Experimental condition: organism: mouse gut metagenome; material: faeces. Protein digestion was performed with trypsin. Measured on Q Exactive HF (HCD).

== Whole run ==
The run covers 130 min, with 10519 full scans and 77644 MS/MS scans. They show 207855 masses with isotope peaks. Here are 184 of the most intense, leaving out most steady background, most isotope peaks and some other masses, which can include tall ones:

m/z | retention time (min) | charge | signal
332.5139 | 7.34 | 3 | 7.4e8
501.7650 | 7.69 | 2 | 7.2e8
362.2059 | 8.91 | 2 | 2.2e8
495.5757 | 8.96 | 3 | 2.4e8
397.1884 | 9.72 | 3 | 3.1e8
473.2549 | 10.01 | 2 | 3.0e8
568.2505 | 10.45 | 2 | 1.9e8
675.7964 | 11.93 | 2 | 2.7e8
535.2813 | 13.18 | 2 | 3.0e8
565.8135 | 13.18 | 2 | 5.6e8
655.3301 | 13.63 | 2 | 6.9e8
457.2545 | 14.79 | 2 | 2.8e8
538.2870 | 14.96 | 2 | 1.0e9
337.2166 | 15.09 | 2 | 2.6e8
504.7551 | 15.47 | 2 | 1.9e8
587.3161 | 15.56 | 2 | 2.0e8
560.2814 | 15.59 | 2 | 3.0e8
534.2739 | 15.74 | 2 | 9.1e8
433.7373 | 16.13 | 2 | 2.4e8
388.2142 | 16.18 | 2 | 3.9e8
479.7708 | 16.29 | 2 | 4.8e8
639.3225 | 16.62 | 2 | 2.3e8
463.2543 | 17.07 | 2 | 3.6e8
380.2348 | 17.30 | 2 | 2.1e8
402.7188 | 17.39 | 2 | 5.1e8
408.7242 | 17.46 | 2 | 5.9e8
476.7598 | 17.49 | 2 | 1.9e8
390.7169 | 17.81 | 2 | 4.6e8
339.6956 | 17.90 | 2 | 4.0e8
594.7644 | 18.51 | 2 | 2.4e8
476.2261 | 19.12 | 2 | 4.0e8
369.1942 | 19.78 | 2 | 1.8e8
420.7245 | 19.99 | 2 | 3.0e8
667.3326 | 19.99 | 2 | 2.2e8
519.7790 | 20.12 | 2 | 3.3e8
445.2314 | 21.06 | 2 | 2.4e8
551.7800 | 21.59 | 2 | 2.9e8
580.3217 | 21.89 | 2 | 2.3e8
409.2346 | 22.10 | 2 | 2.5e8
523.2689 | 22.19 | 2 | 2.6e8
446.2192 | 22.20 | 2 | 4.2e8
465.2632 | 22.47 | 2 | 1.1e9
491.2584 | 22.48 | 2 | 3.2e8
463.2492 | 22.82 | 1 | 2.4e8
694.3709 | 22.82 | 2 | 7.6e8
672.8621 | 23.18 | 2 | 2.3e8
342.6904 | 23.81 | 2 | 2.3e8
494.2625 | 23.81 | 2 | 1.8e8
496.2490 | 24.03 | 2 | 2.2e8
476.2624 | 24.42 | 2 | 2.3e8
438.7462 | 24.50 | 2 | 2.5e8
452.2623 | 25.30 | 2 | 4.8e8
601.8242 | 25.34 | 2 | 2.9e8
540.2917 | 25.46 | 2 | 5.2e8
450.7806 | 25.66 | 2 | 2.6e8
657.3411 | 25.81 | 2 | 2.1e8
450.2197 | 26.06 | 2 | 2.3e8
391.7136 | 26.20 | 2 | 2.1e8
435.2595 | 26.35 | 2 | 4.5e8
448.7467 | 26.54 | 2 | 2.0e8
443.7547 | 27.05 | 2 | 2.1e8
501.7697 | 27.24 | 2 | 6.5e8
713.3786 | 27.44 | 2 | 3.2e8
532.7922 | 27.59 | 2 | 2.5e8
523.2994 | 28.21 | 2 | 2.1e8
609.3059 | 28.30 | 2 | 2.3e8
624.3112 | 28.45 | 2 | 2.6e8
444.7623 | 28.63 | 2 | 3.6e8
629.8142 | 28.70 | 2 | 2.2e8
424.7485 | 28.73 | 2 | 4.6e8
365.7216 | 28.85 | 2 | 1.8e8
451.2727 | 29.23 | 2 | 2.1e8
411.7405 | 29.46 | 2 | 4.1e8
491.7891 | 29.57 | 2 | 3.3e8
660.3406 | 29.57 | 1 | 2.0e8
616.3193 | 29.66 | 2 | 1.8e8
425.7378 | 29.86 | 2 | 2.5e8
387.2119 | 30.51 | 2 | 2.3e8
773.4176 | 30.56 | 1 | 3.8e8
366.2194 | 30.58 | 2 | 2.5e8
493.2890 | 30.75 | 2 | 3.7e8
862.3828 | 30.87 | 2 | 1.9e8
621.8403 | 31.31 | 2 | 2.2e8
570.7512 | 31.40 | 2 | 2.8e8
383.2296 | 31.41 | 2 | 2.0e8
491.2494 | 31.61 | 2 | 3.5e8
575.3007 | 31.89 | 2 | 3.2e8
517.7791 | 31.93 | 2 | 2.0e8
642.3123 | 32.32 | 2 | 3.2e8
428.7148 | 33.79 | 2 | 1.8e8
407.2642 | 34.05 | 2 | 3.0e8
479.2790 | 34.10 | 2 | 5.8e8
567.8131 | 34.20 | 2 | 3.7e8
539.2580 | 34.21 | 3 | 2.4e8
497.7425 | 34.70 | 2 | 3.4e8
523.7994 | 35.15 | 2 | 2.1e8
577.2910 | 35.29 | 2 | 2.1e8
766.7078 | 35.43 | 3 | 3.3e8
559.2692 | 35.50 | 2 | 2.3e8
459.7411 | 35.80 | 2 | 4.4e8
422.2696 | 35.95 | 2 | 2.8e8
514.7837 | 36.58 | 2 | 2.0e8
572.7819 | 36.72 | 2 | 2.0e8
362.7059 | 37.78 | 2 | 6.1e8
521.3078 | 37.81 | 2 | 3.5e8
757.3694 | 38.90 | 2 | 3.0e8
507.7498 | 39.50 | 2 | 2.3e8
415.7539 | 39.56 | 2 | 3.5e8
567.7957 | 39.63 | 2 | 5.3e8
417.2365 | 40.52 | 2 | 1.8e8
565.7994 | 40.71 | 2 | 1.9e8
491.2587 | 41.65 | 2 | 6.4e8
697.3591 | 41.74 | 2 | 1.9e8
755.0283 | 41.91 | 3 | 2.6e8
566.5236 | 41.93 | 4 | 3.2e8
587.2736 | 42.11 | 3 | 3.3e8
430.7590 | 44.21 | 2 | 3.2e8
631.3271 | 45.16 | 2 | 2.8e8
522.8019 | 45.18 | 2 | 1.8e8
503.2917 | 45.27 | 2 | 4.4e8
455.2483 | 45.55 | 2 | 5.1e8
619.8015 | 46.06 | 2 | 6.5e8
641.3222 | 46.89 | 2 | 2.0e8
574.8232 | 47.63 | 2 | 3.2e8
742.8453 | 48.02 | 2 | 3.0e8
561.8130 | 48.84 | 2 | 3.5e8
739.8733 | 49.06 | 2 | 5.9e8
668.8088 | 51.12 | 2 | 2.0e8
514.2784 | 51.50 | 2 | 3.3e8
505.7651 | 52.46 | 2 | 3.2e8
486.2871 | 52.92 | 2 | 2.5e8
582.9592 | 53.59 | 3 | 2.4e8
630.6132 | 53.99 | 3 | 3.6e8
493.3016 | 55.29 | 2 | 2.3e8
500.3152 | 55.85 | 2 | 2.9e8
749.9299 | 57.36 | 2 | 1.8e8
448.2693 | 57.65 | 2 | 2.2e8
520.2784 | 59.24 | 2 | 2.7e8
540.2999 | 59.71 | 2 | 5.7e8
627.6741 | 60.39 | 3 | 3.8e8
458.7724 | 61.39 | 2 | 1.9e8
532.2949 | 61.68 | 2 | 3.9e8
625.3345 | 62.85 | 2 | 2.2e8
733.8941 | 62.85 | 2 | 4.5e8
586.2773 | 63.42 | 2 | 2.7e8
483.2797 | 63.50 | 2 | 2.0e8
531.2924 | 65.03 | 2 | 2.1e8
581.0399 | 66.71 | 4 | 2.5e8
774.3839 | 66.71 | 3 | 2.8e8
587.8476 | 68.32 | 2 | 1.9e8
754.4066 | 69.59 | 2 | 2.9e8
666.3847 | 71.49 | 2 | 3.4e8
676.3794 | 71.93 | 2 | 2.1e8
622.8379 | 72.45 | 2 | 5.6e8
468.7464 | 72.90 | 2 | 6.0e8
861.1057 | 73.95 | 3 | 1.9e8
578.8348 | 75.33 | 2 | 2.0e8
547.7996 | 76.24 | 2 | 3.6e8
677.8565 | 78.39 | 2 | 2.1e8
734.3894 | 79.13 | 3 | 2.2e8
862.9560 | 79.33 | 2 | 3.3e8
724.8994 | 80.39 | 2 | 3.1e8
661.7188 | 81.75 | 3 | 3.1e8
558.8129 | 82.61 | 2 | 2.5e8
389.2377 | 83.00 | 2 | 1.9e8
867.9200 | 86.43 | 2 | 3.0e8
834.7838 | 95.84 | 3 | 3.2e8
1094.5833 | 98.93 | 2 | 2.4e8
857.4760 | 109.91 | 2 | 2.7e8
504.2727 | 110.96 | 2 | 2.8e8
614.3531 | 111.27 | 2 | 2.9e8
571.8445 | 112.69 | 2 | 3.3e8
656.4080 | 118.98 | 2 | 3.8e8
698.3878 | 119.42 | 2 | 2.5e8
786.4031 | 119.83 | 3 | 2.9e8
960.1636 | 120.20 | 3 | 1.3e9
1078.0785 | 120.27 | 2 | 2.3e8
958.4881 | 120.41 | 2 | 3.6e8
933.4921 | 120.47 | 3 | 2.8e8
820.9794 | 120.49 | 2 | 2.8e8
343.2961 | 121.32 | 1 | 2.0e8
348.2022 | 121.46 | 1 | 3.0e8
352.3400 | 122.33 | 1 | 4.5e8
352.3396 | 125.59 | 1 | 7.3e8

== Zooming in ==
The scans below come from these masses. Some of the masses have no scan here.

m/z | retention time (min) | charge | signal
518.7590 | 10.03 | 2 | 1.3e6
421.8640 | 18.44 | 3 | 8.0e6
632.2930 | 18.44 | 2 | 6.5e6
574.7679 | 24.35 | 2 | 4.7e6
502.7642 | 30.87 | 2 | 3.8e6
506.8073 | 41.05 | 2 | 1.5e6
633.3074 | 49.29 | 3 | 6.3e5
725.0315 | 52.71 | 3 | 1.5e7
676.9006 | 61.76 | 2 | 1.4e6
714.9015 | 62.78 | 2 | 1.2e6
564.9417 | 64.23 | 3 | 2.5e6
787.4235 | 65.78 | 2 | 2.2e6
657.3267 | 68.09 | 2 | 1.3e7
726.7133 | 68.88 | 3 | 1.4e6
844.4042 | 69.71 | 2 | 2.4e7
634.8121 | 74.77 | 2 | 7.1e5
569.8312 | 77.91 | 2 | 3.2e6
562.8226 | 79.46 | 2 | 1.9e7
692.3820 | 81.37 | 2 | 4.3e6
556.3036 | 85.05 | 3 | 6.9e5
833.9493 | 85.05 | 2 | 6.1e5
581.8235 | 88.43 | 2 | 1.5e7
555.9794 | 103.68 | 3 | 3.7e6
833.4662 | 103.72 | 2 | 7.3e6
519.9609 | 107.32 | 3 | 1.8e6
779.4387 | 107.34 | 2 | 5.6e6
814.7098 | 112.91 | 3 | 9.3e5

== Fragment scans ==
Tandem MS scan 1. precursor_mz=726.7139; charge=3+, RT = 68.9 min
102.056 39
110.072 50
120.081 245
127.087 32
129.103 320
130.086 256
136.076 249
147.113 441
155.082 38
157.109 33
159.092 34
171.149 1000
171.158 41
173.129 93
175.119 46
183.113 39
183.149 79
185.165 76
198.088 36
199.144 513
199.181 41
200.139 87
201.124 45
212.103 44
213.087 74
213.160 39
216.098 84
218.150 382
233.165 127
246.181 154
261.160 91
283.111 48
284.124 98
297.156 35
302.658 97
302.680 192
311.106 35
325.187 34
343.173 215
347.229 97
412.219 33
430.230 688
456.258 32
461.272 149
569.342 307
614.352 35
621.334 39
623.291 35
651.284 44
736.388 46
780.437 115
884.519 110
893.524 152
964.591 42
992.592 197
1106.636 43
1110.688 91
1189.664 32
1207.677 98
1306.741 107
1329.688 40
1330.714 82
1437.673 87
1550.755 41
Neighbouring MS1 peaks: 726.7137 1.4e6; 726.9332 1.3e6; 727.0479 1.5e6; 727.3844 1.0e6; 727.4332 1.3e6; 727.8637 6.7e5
Proposed sequence: VVINGDNHPQITFEAIPDAK (confidence 90%)
Peak labels:
171.149 → a(2)+
430.230 → y(4)+
199.144 → b(2)+
147.113 → y(1)+
218.150 → y(2)+
129.103 → y(1)-H2O+
130.086 → y(1)-NH3+
120.081 → immonium F
284.124 → PDA internal
200.139 → y(2)-H2O+
185.165 → VI-CO internal
213.087 → PD internal
110.072 → immonium H
201.124 → y(2)-NH3+
213.160 → VI internal
102.056 → immonium E
614.352 → y(6)+
412.219 → y(4)-H2O+
Apparently also in the isolation window: RADLIPNLVNTVK (2+, m/z 726.93): y(2)+ 246.181, b(3)+ 343.173, y(3)+ 347.229, b(4)+ 456.258, y(4)+ 461.272, b(5)+ 569.342, b(7)+ 780.437, y(8)+ 884.519, b(8)+ 893.524, b(9)+ 992.592, b(10)+ 1106.636, y(10)+ 1110.688, b(11)+ 1207.677, b(12)+ 1306.741

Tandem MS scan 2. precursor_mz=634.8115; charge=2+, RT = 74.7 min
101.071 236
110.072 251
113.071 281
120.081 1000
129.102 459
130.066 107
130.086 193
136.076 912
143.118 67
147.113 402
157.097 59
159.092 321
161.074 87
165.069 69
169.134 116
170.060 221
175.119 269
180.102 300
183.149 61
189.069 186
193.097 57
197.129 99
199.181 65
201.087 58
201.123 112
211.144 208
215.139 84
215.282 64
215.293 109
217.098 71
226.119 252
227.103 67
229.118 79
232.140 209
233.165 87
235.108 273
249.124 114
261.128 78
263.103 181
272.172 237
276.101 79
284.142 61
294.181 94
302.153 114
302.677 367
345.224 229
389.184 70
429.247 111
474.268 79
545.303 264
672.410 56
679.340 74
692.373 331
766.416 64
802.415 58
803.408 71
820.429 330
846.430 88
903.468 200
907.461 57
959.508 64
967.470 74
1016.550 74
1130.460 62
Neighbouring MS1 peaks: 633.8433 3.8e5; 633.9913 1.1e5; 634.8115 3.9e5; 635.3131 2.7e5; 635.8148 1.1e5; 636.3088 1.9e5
Proposed sequence: GMLM[Oxidation]QFAEIGR (confidence 99%)
Peak labels:
120.081 → immonium F
692.373 → y(6)+
820.429 → y(7)+
175.119 → y(1)+
545.303 → y(5)+
101.071 → immonium Q
345.224 → y(3)+
232.140 → y(2)+
903.468 → y(8)-CH4SO+
189.069 → b(2)+
302.153 → b(3)+
161.074 → a(2)+
474.268 → y(4)+
1016.550 → y(9)-CH4SO+
967.470 → y(8)+
803.408 → y(7)-NH3+
389.184 → LM[Oxidation]Q internal
284.142 → b(3)-H2O+
802.415 → y(7)-H2O+

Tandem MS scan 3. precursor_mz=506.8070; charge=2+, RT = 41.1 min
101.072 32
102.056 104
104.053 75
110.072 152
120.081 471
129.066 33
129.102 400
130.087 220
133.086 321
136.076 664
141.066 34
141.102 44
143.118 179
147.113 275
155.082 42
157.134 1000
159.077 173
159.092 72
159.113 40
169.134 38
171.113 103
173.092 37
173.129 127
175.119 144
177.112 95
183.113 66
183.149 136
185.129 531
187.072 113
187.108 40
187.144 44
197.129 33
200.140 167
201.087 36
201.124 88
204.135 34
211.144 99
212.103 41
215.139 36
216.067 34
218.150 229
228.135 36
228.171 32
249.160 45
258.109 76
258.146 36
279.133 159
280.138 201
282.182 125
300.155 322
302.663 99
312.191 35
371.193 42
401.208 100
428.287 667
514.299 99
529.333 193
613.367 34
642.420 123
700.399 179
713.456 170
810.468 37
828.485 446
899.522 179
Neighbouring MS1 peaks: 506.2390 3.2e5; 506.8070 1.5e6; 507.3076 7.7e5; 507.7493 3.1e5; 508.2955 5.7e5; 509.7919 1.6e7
Proposed sequence: LADALTPLAK (confidence 99%)
Peak labels:
157.134 → a(2)+
428.287 → y(4)+
185.129 → b(2)+
828.485 → y(8)+
129.102 → y(1)-H2O+
300.155 → b(3)+
147.113 → y(1)+
218.150 → y(2)+
130.087 → y(1)-NH3+
529.333 → y(5)+
899.522 → y(9)+
159.077 → AD-CO internal
713.456 → y(7)+
200.140 → y(2)-H2O+
183.149 → PL-CO internal
282.182 → PLA internal
642.420 → y(6)+
187.072 → AD internal
211.144 → PL internal
201.124 → y(2)-NH3+
258.109 → ADA internal
187.144 → LT-CO internal
371.193 → b(4)+
810.468 → y(8)-H2O+
215.139 → LT internal
312.191 → LTP internal
197.129 → LT-H2O internal

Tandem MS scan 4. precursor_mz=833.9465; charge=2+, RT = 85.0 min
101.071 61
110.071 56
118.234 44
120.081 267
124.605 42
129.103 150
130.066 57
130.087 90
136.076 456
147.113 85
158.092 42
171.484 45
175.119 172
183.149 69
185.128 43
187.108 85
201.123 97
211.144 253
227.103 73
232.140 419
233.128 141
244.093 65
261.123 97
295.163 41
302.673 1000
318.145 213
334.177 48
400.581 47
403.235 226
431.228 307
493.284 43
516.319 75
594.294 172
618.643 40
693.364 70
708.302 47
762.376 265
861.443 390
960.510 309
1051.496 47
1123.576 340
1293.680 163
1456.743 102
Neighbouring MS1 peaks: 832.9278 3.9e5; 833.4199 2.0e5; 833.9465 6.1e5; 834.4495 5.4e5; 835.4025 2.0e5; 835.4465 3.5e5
Proposed sequence: IPYGLYVVTTNVDGR (confidence 99%)
Peak labels:
136.076 → immonium Y
232.140 → y(2)+
861.443 → y(8)+
1123.576 → y(10)+
960.510 → y(9)+
431.228 → b(4)+
762.376 → y(7)+
211.144 → b(2)+
403.235 → a(4)+
318.145 → PYG internal
594.294 → PYGLY internal
175.119 → y(1)+
1293.680 → y(12)+
233.128 → PY-CO internal
1456.743 → y(13)+
201.123 → VT internal
261.123 → PY internal
693.364 → PYGLYV internal
183.149 → a(2)+
334.177 → YGL internal
158.092 → y(1)-NH3+

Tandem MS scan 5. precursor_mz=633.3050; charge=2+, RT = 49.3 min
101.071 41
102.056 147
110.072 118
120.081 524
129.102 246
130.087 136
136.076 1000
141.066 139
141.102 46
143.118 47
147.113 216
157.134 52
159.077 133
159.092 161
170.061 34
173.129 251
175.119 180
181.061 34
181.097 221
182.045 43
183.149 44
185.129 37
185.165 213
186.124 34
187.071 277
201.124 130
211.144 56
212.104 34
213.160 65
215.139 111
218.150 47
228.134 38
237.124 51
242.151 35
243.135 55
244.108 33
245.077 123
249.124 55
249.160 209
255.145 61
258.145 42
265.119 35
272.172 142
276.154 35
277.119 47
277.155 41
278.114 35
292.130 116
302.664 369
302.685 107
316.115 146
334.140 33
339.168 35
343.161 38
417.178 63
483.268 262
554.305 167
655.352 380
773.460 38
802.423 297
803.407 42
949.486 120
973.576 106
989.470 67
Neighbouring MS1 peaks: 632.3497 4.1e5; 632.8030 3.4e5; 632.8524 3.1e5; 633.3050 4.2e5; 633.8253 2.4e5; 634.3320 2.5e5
Proposed sequence: ADEFFTAPNPR via the M+1 peak (confidence 99%)
Peak labels:
120.081 → immonium F
655.352 → y(6)+
802.423 → y(7)+
187.071 → b(2)+
483.268 → y(4)+
175.119 → y(1)+
554.305 → y(5)+
102.056 → immonium E
316.115 → b(3)+
272.172 → y(2)+
159.077 → a(2)+
949.486 → y(8)+
255.145 → y(2)-NH3+

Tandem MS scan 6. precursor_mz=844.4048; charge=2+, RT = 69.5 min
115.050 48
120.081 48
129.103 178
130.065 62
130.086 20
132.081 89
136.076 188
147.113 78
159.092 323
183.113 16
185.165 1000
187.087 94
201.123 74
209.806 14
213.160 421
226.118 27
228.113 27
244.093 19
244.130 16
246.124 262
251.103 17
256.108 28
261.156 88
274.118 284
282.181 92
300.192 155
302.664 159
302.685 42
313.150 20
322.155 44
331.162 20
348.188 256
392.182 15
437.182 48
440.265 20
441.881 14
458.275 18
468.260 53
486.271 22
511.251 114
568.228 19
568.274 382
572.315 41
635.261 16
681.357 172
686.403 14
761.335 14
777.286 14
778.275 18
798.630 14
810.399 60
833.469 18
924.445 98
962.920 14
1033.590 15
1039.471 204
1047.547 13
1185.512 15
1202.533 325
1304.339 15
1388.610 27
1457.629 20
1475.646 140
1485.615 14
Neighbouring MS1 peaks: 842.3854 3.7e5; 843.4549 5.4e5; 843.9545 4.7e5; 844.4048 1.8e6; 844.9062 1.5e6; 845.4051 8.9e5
Proposed sequence: IVSWYDNEIGYSNK (confidence 99%)
Peak labels:
185.165 → a(2)+
213.160 → b(2)+
568.274 → y(5)+
1202.533 → y(10)+
159.092 → immonium W
274.118 → SW internal
246.124 → SW-CO internal
348.188 → y(3)+
1039.471 → y(9)+
136.076 → immonium Y
129.103 → y(1)-H2O+
681.357 → y(6)+
300.192 → b(3)+
1475.646 → y(12)+
511.251 → y(4)+
924.445 → y(8)+
282.181 → b(3)-H2O+
261.156 → y(2)+
147.113 → y(1)+
810.399 → y(7)+
468.260 → b(4)-H2O+
437.182 → SWY internal
256.108 → SW-H2O internal
1388.610 → y(11)+
486.271 → b(4)+
1457.629 → y(12)-H2O+
130.086 → y(1)-NH3+
331.162 → y(3)-NH3+
244.093 → NE internal
458.275 → a(4)+
251.103 → YS internal
244.130 → y(2)-NH3+
1185.512 → y(10)-NH3+

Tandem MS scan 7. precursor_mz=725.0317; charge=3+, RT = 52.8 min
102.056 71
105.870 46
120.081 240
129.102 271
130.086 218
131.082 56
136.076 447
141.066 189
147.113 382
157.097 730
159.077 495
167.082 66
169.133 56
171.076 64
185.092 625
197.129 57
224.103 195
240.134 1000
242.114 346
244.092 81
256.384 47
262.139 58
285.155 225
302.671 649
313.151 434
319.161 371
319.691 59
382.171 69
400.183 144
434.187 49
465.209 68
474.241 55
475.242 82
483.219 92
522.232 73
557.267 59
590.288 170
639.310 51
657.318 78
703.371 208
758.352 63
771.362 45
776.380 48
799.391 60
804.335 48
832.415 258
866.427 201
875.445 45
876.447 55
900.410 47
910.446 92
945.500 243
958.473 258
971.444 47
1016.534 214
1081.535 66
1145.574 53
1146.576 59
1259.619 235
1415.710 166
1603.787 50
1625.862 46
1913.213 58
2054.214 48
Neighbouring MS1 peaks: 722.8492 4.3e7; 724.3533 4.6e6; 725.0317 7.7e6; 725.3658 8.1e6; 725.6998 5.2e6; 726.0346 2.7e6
Proposed sequence: ASVPSGASTGVNEALELRDGDK (confidence 99%)
Peak labels:
240.134 → b(3)-H2O+
157.097 → GV internal
185.092 → PS internal
159.077 → b(2)+
313.151 → PSGA internal
147.113 → y(1)+
319.161 → y(3)+
242.114 → PSG internal
129.102 → y(1)-H2O+
832.415 → y(7)+
958.473 → y(19)++
945.500 → y(8)+
1259.619 → y(11)+
130.086 → y(1)-NH3+
1016.534 → y(9)+
703.371 → y(6)+
866.427 → y(17)++
224.103 → PSG-H2O internal
141.066 → b(2)-H2O+
590.288 → y(5)+
1415.710 → y(13)+
400.183 → GVNE internal
244.092 → NE internal
657.318 → b(8)+
102.056 → immonium E
167.082 → PS-H2O internal
1146.576 → y(10)+ 13C
262.139 → y(2)+
197.129 → VP internal
131.082 → a(2)+
169.133 → VP-CO internal
1145.574 → y(10)+
639.310 → b(8)-H2O+
1603.787 → y(15)+
434.187 → y(4)+

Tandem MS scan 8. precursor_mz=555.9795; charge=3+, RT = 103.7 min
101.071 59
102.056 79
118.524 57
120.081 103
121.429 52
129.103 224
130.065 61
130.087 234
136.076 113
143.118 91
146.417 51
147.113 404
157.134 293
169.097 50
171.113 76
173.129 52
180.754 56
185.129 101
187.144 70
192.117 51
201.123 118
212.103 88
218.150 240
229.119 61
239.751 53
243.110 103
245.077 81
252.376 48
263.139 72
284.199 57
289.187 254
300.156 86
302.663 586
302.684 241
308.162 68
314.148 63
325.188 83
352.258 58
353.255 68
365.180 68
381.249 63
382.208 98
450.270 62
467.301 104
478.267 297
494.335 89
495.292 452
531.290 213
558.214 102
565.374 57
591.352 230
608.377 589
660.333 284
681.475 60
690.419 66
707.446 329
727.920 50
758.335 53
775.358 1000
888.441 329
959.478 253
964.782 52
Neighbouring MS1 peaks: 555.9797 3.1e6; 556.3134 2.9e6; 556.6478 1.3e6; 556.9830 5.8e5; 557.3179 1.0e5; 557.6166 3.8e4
Proposed sequence: NPLGLIVALDENQAAK (confidence 99%)
Peak labels:
775.358 → y(7)+
608.377 → b(6)+
495.292 → b(5)+
147.113 → y(1)+
707.446 → b(7)+
888.441 → y(8)+
478.267 → b(5)-NH3+
157.134 → AL-CO internal
660.333 → y(6)+
289.187 → y(3)+
959.478 → y(9)+
218.150 → y(2)+
130.087 → y(1)-NH3+
591.352 → b(6)-NH3+
129.103 → y(1)-H2O+
531.290 → y(5)+
201.123 → y(2)-NH3+
467.301 → a(5)+
243.110 → NQ internal
185.129 → AL internal
382.208 → b(4)+
143.118 → LG-CO internal
494.335 → PLGLI internal
212.103 → b(2)+
300.156 → ALD internal
325.188 → b(3)+
245.077 → DE internal
102.056 → immonium E
171.113 → LG internal
308.162 → b(3)-NH3+
365.180 → b(4)-NH3+
690.419 → b(7)-NH3+
314.148 → NQA internal
381.249 → PLGL internal
229.119 → LD internal
101.071 → immonium Q
284.199 → LGL internal
758.335 → y(7)-NH3+
727.920 → y(14)++

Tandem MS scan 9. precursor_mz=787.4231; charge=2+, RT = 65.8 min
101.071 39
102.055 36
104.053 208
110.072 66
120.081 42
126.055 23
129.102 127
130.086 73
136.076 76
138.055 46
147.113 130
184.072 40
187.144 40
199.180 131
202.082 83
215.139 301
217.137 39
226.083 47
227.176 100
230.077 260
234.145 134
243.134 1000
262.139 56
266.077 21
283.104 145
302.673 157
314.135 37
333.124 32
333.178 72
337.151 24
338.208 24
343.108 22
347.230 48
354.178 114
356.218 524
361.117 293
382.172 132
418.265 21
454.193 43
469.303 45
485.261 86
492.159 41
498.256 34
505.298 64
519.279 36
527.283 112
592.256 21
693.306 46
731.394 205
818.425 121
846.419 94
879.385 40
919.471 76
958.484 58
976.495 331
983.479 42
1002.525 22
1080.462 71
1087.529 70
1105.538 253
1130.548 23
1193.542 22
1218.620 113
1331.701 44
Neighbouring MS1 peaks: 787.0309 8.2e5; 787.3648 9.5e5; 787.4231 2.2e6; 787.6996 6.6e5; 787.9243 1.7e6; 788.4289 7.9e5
Proposed sequence: unidentified

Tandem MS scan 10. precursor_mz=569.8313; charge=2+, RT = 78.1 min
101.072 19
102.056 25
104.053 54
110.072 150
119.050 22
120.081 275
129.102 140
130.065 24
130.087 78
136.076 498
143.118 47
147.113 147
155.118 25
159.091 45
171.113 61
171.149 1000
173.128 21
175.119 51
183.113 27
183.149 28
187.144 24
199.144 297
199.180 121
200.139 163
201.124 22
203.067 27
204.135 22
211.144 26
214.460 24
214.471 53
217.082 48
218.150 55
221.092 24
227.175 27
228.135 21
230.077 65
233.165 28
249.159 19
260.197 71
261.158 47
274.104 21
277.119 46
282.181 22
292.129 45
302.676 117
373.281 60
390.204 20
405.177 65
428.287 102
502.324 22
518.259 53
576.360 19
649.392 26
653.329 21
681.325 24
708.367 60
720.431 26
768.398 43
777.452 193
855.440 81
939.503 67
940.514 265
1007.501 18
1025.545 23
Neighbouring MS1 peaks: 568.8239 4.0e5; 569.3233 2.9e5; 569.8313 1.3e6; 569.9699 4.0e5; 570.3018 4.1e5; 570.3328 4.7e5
Proposed sequence: unassigned

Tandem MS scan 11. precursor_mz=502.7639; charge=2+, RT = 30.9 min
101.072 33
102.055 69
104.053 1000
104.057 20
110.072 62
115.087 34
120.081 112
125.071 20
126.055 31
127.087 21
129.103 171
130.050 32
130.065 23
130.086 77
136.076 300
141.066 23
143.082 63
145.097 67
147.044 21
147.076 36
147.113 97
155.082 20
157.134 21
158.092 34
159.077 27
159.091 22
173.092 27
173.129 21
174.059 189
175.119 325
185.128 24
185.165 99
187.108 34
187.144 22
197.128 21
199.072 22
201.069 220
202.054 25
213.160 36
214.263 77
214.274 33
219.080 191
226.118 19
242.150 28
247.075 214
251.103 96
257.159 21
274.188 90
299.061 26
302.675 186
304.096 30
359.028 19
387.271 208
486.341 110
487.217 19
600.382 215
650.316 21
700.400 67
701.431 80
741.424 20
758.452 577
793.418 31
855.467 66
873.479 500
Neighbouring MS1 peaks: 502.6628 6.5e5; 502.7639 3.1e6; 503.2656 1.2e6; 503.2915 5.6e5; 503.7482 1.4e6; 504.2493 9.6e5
Proposed sequence: MDGTNVLVR (confidence 99%)
Peak labels:
104.053 → immonium M
758.452 → y(7)+
873.479 → y(8)+
175.119 → y(1)+
600.382 → y(5)+
247.075 → b(2)+
387.271 → y(3)+
219.080 → a(2)+
486.341 → y(4)+
185.165 → VL-CO internal
274.188 → y(2)+
701.431 → y(6)+
855.467 → y(8)-H2O+
213.160 → VL internal
158.092 → y(1)-NH3+
304.096 → b(3)+
159.077 → GT internal
141.066 → GT-H2O internal
257.159 → y(2)-NH3+
741.424 → y(7)-NH3+

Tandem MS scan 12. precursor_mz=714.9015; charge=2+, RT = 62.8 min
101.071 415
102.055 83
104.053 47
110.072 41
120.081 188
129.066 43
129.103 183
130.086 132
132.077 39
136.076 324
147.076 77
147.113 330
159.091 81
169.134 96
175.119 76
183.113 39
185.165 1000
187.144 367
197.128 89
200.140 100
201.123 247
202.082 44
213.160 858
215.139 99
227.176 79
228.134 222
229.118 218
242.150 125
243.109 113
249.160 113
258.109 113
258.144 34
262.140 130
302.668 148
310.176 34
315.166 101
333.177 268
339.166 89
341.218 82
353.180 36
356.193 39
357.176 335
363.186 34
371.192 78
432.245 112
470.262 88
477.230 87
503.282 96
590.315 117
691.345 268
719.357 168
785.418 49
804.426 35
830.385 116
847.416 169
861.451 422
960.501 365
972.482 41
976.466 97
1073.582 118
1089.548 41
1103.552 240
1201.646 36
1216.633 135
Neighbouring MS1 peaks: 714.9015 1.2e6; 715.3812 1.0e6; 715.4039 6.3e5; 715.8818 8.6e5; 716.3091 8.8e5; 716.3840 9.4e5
Proposed sequence: IVINQGLGMAVADK (confidence 99%)
Peak labels:
185.165 → a(2)+
213.160 → b(2)+
861.451 → y(9)+
101.071 → immonium Q
357.176 → AVAD internal
147.113 → y(1)+
333.177 → y(3)+
691.345 → y(7)+
1103.552 → y(11)+
228.134 → IN internal
129.103 → y(1)-H2O+
1216.633 → y(12)+
130.086 → y(1)-NH3+
262.140 → y(2)+
242.150 → AVA internal
243.109 → NQ internal
432.245 → y(4)+
315.166 → y(3)-H2O+
200.140 → IN-CO internal
503.282 → y(5)+
104.053 → immonium M
972.482 → y(10)-NH3+
356.193 → INQ internal
804.426 → y(8)+

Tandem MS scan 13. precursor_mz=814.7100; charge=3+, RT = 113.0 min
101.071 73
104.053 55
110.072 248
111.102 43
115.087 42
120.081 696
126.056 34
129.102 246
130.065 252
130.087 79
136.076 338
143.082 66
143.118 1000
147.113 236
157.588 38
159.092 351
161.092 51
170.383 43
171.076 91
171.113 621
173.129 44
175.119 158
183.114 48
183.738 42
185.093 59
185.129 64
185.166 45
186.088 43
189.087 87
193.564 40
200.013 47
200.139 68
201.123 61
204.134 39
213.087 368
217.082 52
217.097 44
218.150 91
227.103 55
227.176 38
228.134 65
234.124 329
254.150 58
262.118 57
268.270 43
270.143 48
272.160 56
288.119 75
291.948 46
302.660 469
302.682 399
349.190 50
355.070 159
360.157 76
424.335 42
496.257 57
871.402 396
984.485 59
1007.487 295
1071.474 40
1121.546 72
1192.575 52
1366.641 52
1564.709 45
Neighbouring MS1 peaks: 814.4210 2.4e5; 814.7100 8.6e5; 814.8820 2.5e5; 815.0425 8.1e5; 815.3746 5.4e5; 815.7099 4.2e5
Proposed sequence: AVTSTDAMTADWAHLPYDFMAK (confidence 99%)
Peak labels:
143.118 → a(2)+
120.081 → immonium F
171.113 → b(2)+
871.402 → y(7)+
159.092 → immonium W
136.076 → immonium Y
110.072 → immonium H
129.102 → y(1)-H2O+
147.113 → y(1)+
171.076 → TS-H2O internal
218.150 → y(2)+
189.087 → TS internal
130.087 → y(1)-NH3+
288.119 → TDA internal
1121.546 → y(9)+
200.139 → y(2)-H2O+
201.123 → y(2)-NH3+
984.485 → y(8)+
254.150 → b(3)-H2O+
496.257 → y(4)+
272.160 → b(3)+
104.053 → immonium M
1192.575 → y(10)+
217.082 → TD internal
161.092 → TS-CO internal
349.190 → y(3)+
1564.709 → y(13)+

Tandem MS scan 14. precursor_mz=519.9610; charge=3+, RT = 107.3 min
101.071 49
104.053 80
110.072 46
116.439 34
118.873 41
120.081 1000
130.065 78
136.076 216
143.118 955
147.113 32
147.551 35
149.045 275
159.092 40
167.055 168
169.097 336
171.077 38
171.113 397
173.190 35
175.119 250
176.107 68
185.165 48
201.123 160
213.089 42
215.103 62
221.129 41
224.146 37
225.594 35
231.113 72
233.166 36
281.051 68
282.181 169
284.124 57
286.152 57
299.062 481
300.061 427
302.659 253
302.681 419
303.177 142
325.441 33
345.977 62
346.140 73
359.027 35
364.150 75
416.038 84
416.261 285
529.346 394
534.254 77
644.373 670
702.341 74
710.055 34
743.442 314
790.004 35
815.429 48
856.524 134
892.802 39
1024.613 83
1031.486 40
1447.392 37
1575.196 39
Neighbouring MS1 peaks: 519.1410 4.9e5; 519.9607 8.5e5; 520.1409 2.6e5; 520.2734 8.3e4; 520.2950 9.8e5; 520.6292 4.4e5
Proposed sequence: AVFTDPALVDLIQR (confidence 99%)
Peak labels:
120.081 → immonium F
143.118 → a(2)+
644.373 → y(5)+
171.113 → b(2)+
529.346 → y(4)+
169.097 → PA internal
743.442 → y(6)+
416.261 → y(3)+
175.119 → y(1)+
282.181 → PAL internal
303.177 → y(2)+
856.524 → y(7)+
1024.613 → y(9)+
534.254 → b(5)+
364.150 → FTD internal
702.341 → b(7)+
346.140 → FTD-H2O internal
215.103 → VD internal
284.124 → DPA internal
286.152 → y(2)-NH3+
101.071 → immonium Q
815.429 → b(8)+
213.089 → DP internal

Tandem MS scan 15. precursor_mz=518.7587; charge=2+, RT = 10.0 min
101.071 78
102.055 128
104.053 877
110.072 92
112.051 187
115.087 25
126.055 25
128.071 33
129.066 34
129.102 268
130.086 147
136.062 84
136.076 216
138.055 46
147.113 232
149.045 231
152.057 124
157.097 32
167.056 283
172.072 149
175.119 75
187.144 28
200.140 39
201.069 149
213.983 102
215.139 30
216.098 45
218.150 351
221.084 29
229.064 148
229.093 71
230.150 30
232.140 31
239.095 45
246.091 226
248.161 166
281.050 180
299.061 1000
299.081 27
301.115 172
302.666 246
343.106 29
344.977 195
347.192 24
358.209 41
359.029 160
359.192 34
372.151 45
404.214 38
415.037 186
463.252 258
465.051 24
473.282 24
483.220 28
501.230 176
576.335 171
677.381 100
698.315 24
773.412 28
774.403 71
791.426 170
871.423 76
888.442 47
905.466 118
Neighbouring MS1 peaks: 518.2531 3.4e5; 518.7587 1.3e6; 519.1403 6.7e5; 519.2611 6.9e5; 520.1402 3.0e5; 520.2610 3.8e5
Proposed sequence: MNNTLSQTK (confidence 99%)
Peak labels:
104.053 → immonium M
129.102 → y(1)-H2O+
463.252 → y(4)+
147.113 → y(1)+
246.091 → b(2)+
576.335 → y(5)+
791.426 → y(7)+
248.161 → y(2)+
229.064 → b(2)-NH3+
130.086 → y(1)-NH3+
905.466 → y(8)+
677.381 → y(6)+
101.071 → immonium Q
774.403 → y(7)-NH3+
888.442 → y(8)-NH3+
358.209 → y(3)-H2O+
359.192 → y(3)-NH3+
230.150 → y(2)-H2O+
343.106 → b(3)-NH3+
773.412 → y(7)-H2O+

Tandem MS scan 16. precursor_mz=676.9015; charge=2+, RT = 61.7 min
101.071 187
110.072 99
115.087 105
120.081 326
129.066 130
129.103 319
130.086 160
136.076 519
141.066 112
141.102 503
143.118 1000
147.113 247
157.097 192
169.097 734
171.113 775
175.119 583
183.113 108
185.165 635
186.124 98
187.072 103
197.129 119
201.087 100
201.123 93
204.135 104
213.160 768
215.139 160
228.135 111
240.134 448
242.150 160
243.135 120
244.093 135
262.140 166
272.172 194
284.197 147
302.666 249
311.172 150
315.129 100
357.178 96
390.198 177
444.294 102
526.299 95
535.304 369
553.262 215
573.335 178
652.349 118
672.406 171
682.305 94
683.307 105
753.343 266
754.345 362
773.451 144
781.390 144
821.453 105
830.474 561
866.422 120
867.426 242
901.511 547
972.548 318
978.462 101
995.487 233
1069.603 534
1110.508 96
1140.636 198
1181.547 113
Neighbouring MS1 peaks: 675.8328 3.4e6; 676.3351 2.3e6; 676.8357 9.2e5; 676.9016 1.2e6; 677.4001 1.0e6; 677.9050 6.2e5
Proposed sequence: LVAPAAGTVEAVVR (confidence 99%)
Peak labels:
213.160 → b(2)+
185.165 → a(2)+
175.119 → y(1)+
830.474 → y(8)+
901.511 → y(9)+
1069.603 → y(11)+
240.134 → APA internal
535.304 → y(11)++
972.548 → y(10)+
1140.636 → y(12)+
573.335 → y(5)+
672.406 → y(6)+
311.172 → APAA internal
284.197 → b(3)+
773.451 → y(7)+
444.294 → y(4)+
526.299 → y(11)-H2O++

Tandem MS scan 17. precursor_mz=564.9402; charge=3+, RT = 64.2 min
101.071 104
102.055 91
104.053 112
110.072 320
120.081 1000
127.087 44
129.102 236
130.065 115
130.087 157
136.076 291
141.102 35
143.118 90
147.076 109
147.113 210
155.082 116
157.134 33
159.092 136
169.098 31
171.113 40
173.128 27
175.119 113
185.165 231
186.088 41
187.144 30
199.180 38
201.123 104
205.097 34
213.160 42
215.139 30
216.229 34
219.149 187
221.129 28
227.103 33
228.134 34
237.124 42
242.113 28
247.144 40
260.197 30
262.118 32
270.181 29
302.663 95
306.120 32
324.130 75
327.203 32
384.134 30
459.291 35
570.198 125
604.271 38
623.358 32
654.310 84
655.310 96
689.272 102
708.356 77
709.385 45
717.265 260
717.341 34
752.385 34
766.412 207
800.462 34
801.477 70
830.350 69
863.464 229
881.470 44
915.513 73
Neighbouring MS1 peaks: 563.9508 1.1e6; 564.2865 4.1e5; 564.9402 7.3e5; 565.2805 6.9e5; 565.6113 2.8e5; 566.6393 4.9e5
Proposed sequence: GEHMDFIPGSYAQIK (confidence 99%)
Peak labels:
120.081 → immonium F
110.072 → immonium H
136.076 → immonium Y
717.265 → b(6)+
129.102 → y(1)-H2O+
863.464 → y(8)+
147.113 → y(1)+
766.412 → y(7)+
130.087 → y(1)-NH3+
570.198 → b(5)+
155.082 → PG internal
104.053 → immonium M
101.071 → immonium Q
689.272 → a(6)+
102.055 → immonium E
324.130 → b(3)+
830.350 → b(7)+
709.385 → y(6)+
127.087 → PG-CO internal
604.271 → PGSYAQ internal
459.291 → y(4)+
306.120 → b(3)-H2O+
384.134 → HMD internal
260.197 → y(2)+
242.113 → PGS internal

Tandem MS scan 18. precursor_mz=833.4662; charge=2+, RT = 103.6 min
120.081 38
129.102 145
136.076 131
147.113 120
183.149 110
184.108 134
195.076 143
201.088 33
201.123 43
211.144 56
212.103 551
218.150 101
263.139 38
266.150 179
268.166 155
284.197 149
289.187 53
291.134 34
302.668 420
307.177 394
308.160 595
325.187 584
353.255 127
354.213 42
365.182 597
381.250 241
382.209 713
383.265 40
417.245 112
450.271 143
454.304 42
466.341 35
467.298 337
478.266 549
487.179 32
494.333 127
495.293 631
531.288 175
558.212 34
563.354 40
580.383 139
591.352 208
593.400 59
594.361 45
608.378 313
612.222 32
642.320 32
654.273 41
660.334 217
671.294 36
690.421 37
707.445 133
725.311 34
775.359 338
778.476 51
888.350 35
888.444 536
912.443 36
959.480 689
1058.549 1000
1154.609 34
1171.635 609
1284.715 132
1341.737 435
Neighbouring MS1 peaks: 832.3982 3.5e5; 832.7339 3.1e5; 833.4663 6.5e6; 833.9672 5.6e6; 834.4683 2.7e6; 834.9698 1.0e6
Same neutral mass as scan 8, in a different charge state and at about the same time. Recurring here: that scan's y(1)+, y(2)+, y(3)+, y(5)+, y(6)+, y(7)+, y(8)+ and y(9)+.
Proposed sequence: NPLGLIVALDENQAAK (confidence 99%)
Peak labels:
1058.549 → y(10)+
382.209 → b(4)+
959.480 → y(9)+
495.293 → b(5)+
1171.635 → y(11)+
365.182 → b(4)-NH3+
308.160 → b(3)-NH3+
325.187 → b(3)+
212.103 → b(2)+
478.266 → b(5)-NH3+
888.444 → y(8)+
1341.737 → y(13)+
307.177 → b(3)-H2O+
775.359 → y(7)+
467.298 → a(5)+
608.378 → b(6)+
381.250 → PLGL internal
660.334 → y(6)+
591.352 → b(6)-NH3+
531.288 → y(5)+
268.166 → PLG internal
284.197 → LGL internal
129.102 → y(1)-H2O+
195.076 → b(2)-NH3+
580.383 → a(6)+
184.108 → a(2)+
707.445 → b(7)+
1284.715 → y(12)+
494.333 → PLGLI internal
147.113 → y(1)+
417.245 → y(4)+
183.149 → PL-CO internal
218.150 → y(2)+
593.400 → PLGLIV internal
211.144 → PL internal
289.187 → y(3)+
778.476 → b(8)+
201.123 → y(2)-NH3+
354.213 → a(4)+
383.265 → GLIV internal
690.421 → b(7)-NH3+
1154.609 → y(11)-NH3+
487.179 → DENQ internal
642.320 → y(6)-H2O+

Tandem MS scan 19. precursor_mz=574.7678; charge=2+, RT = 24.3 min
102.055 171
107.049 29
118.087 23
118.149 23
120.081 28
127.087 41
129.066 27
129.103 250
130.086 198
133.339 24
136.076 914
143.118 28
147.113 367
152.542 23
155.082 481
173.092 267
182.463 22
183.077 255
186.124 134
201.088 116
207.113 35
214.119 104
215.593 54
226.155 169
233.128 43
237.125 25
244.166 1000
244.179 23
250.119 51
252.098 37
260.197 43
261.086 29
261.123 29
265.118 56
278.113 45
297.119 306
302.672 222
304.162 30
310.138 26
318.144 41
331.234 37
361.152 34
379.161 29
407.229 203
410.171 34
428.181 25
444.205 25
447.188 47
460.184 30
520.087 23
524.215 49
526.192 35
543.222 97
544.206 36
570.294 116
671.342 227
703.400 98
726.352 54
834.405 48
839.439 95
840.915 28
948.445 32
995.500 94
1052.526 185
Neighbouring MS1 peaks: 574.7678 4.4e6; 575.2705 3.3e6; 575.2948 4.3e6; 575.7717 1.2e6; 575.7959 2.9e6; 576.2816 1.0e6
Proposed sequence: EANYTYYPK (confidence 99%)
Peak labels:
244.166 → y(2)+
136.076 → immonium Y
147.113 → y(1)+
297.119 → b(3)-H2O+
173.092 → a(2)+
183.077 → b(2)-H2O+
129.103 → y(1)-H2O+
671.342 → y(5)+
407.229 → y(3)+
130.086 → y(1)-NH3+
102.055 → a(1)+
226.155 → y(2)-H2O+
201.088 → b(2)+
570.294 → y(4)+
265.118 → YT internal
250.119 → NY-CO internal
834.405 → y(6)+
278.113 → NY internal
233.128 → YP-CO internal
410.171 → YTY-H2O internal
361.152 → NYT-H2O internal
948.445 → y(7)+
460.184 → b(4)-H2O+
379.161 → NYT internal
261.123 → YP internal
428.181 → YTY internal
237.125 → YT-CO internal

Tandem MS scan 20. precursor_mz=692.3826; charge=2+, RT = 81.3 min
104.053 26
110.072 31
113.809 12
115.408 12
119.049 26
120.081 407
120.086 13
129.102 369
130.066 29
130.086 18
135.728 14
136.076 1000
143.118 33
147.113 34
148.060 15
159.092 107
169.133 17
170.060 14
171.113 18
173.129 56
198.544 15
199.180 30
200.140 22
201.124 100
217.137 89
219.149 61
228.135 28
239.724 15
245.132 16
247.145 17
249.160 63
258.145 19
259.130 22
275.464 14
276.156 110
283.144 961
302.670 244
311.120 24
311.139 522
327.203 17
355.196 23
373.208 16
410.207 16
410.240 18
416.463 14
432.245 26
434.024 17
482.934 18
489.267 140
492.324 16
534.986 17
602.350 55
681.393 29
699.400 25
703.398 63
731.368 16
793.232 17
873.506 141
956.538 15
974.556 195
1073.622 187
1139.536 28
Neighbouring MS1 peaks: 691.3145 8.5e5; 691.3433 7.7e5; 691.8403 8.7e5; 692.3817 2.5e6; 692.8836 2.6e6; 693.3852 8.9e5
Proposed sequence: YFVTGLTIGGVKE (confidence 50%); YFVTGLTLGGVKE (confidence 50%)
Peak labels, taking the likeliest candidate:
136.076 → immonium Y
283.144 → a(2)+
311.139 → b(2)+
120.081 → immonium F
974.556 → y(10)+
1073.622 → y(11)+
873.506 → y(9)+
489.267 → y(5)+
276.156 → y(2)+
201.124 → VT internal
703.398 → y(7)+
219.149 → FV-CO internal
173.129 → VT-CO internal
602.350 → y(6)+
143.118 → GL-CO internal
228.135 → IGG internal
432.245 → y(4)+
259.130 → y(2)-NH3+
258.145 → y(2)-H2O+
171.113 → GL internal
247.145 → FV internal
327.203 → IGGV internal
410.207 → b(3)+
373.208 → TGLT internal
956.538 → y(10)-H2O+
148.060 → y(1)+

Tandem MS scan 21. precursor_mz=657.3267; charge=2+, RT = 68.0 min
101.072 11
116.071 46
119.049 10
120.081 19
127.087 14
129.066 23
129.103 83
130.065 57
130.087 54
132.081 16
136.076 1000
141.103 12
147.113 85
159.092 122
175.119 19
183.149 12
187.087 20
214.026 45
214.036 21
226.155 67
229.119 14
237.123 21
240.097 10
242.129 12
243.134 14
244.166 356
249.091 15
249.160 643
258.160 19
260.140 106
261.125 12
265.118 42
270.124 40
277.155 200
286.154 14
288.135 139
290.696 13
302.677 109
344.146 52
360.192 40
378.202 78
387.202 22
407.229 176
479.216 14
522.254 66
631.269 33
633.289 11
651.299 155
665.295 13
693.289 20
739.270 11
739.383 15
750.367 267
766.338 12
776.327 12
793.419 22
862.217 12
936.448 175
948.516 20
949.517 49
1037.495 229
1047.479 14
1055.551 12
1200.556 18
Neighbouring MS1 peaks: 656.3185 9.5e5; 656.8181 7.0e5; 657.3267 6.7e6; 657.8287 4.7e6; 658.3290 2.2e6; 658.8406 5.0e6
Proposed sequence: LYTWVEDYPK (confidence 99%)
Peak labels:
136.076 → immonium Y
249.160 → a(2)+
244.166 → y(2)+
750.367 → y(6)+
1037.495 → y(8)+
277.155 → b(2)+
407.229 → y(3)+
936.448 → y(7)+
651.299 → y(5)+
288.135 → TW internal
159.092 → immonium W
260.140 → TW-CO internal
147.113 → y(1)+
129.103 → y(1)-H2O+
378.202 → b(3)+
226.155 → y(2)-H2O+
522.254 → y(4)+
130.087 → y(1)-NH3+
344.146 → VED internal
265.118 → YT internal
360.192 → b(3)-H2O+
270.124 → TW-H2O internal
387.202 → TWV internal
237.123 → YT-CO internal
258.160 → WV-CO internal
1200.556 → y(9)+
286.154 → WV internal
229.119 → VE internal
261.125 → YP internal
633.289 → y(5)-H2O+

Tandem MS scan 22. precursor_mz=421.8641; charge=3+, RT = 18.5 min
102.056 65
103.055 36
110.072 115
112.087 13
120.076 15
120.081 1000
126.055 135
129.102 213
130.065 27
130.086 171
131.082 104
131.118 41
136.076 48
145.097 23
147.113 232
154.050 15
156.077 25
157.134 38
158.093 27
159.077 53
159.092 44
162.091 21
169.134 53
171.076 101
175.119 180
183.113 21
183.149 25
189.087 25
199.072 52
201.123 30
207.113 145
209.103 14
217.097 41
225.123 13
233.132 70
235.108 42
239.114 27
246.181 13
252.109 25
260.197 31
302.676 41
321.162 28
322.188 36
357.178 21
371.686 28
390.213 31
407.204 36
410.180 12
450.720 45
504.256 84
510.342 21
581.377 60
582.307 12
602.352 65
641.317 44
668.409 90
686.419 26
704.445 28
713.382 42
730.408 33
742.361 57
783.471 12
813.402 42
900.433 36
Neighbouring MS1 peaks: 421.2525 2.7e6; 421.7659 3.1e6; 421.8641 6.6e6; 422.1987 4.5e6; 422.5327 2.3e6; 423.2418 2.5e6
Proposed sequence: ESFSATHNGWK (confidence 99%)
Peak labels:
120.081 → immonium F
147.113 → y(1)+
129.102 → y(1)-H2O+
130.086 → y(1)-NH3+
207.113 → SF-CO internal
110.072 → immonium H
131.082 → SA-CO internal
504.256 → y(4)+
102.056 → a(1)+
742.361 → y(6)+
159.077 → SA internal
199.072 → b(2)-H2O+
450.720 → y(8)++
159.092 → immonium W
641.317 → y(5)+
813.402 → y(7)+
235.108 → SF internal
217.097 → SF-H2O internal
407.204 → y(7)++
900.433 → y(8)+
390.213 → y(3)+
321.162 → y(5)++
371.686 → y(6)++
239.114 → TH internal
189.087 → a(2)+
252.109 → HN internal
410.180 → THNG internal

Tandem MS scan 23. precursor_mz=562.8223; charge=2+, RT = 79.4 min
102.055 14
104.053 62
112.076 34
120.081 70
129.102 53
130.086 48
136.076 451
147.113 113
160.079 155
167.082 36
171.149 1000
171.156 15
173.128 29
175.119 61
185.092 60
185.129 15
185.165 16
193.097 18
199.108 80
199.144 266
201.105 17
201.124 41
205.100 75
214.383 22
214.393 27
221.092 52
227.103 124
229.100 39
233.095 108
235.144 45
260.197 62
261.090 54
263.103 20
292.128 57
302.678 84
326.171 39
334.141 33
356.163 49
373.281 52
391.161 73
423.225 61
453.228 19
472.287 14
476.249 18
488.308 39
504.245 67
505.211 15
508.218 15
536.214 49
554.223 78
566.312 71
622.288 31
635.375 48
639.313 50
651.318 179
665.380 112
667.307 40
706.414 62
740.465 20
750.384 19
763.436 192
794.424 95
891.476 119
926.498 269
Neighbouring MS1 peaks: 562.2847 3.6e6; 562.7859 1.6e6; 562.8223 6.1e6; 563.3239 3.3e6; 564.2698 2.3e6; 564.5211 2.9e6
Proposed sequence: VVYGAFDIIK (confidence 99%)
Peak labels:
171.149 → a(2)+
136.076 → immonium Y
926.498 → y(8)+
199.144 → b(2)+
763.436 → y(7)+
147.113 → y(1)+
391.161 → GAFD internal
120.081 → immonium F
706.414 → y(6)+
260.197 → y(2)+
292.128 → YGA internal
129.102 → y(1)-H2O+
373.281 → y(3)+
221.092 → YG internal
635.375 → y(5)+
130.086 → y(1)-NH3+
488.308 → y(4)+
334.141 → AFD internal
263.103 → FD internal
193.097 → YG-CO internal

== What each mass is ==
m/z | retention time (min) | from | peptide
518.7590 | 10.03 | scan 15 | MNNTLSQTK
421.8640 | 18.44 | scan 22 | ESFSATHNGWK
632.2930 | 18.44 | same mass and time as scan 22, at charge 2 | ESFSATHNGWK
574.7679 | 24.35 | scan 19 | EANYTYYPK
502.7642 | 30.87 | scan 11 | MDGTNVLVR
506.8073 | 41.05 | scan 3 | LADALTPLAK
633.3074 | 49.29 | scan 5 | ADEFFTAPNPR via the M+1 peak
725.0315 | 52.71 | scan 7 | ASVPSGASTGVNEALELRDGDK
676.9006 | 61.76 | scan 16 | LVAPAAGTVEAVVR
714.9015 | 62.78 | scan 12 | IVINQGLGMAVADK
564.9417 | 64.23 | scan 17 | GEHMDFIPGSYAQIK
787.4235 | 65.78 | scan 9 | unlabelled
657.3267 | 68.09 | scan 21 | LYTWVEDYPK
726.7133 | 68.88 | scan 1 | VVINGDNHPQITFEAIPDAK
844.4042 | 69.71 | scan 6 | IVSWYDNEIGYSNK
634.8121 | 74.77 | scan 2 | GMLM[Oxidation]QFAEIGR
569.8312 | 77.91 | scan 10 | unlabelled
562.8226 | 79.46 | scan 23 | VVYGAFDIIK
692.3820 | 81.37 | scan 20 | YFVTGLTIGGVKE (I or L uncertain)
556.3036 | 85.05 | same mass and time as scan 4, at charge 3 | IPYGLYVVTTNVDGR
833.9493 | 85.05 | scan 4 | IPYGLYVVTTNVDGR
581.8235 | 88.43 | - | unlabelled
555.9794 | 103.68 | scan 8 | NPLGLIVALDENQAAK
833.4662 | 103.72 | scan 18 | NPLGLIVALDENQAAK
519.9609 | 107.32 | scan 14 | AVFTDPALVDLIQR
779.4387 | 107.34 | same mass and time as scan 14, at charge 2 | AVFTDPALVDLIQR
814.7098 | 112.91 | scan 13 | AVTSTDAMTADWAHLPYDFMAK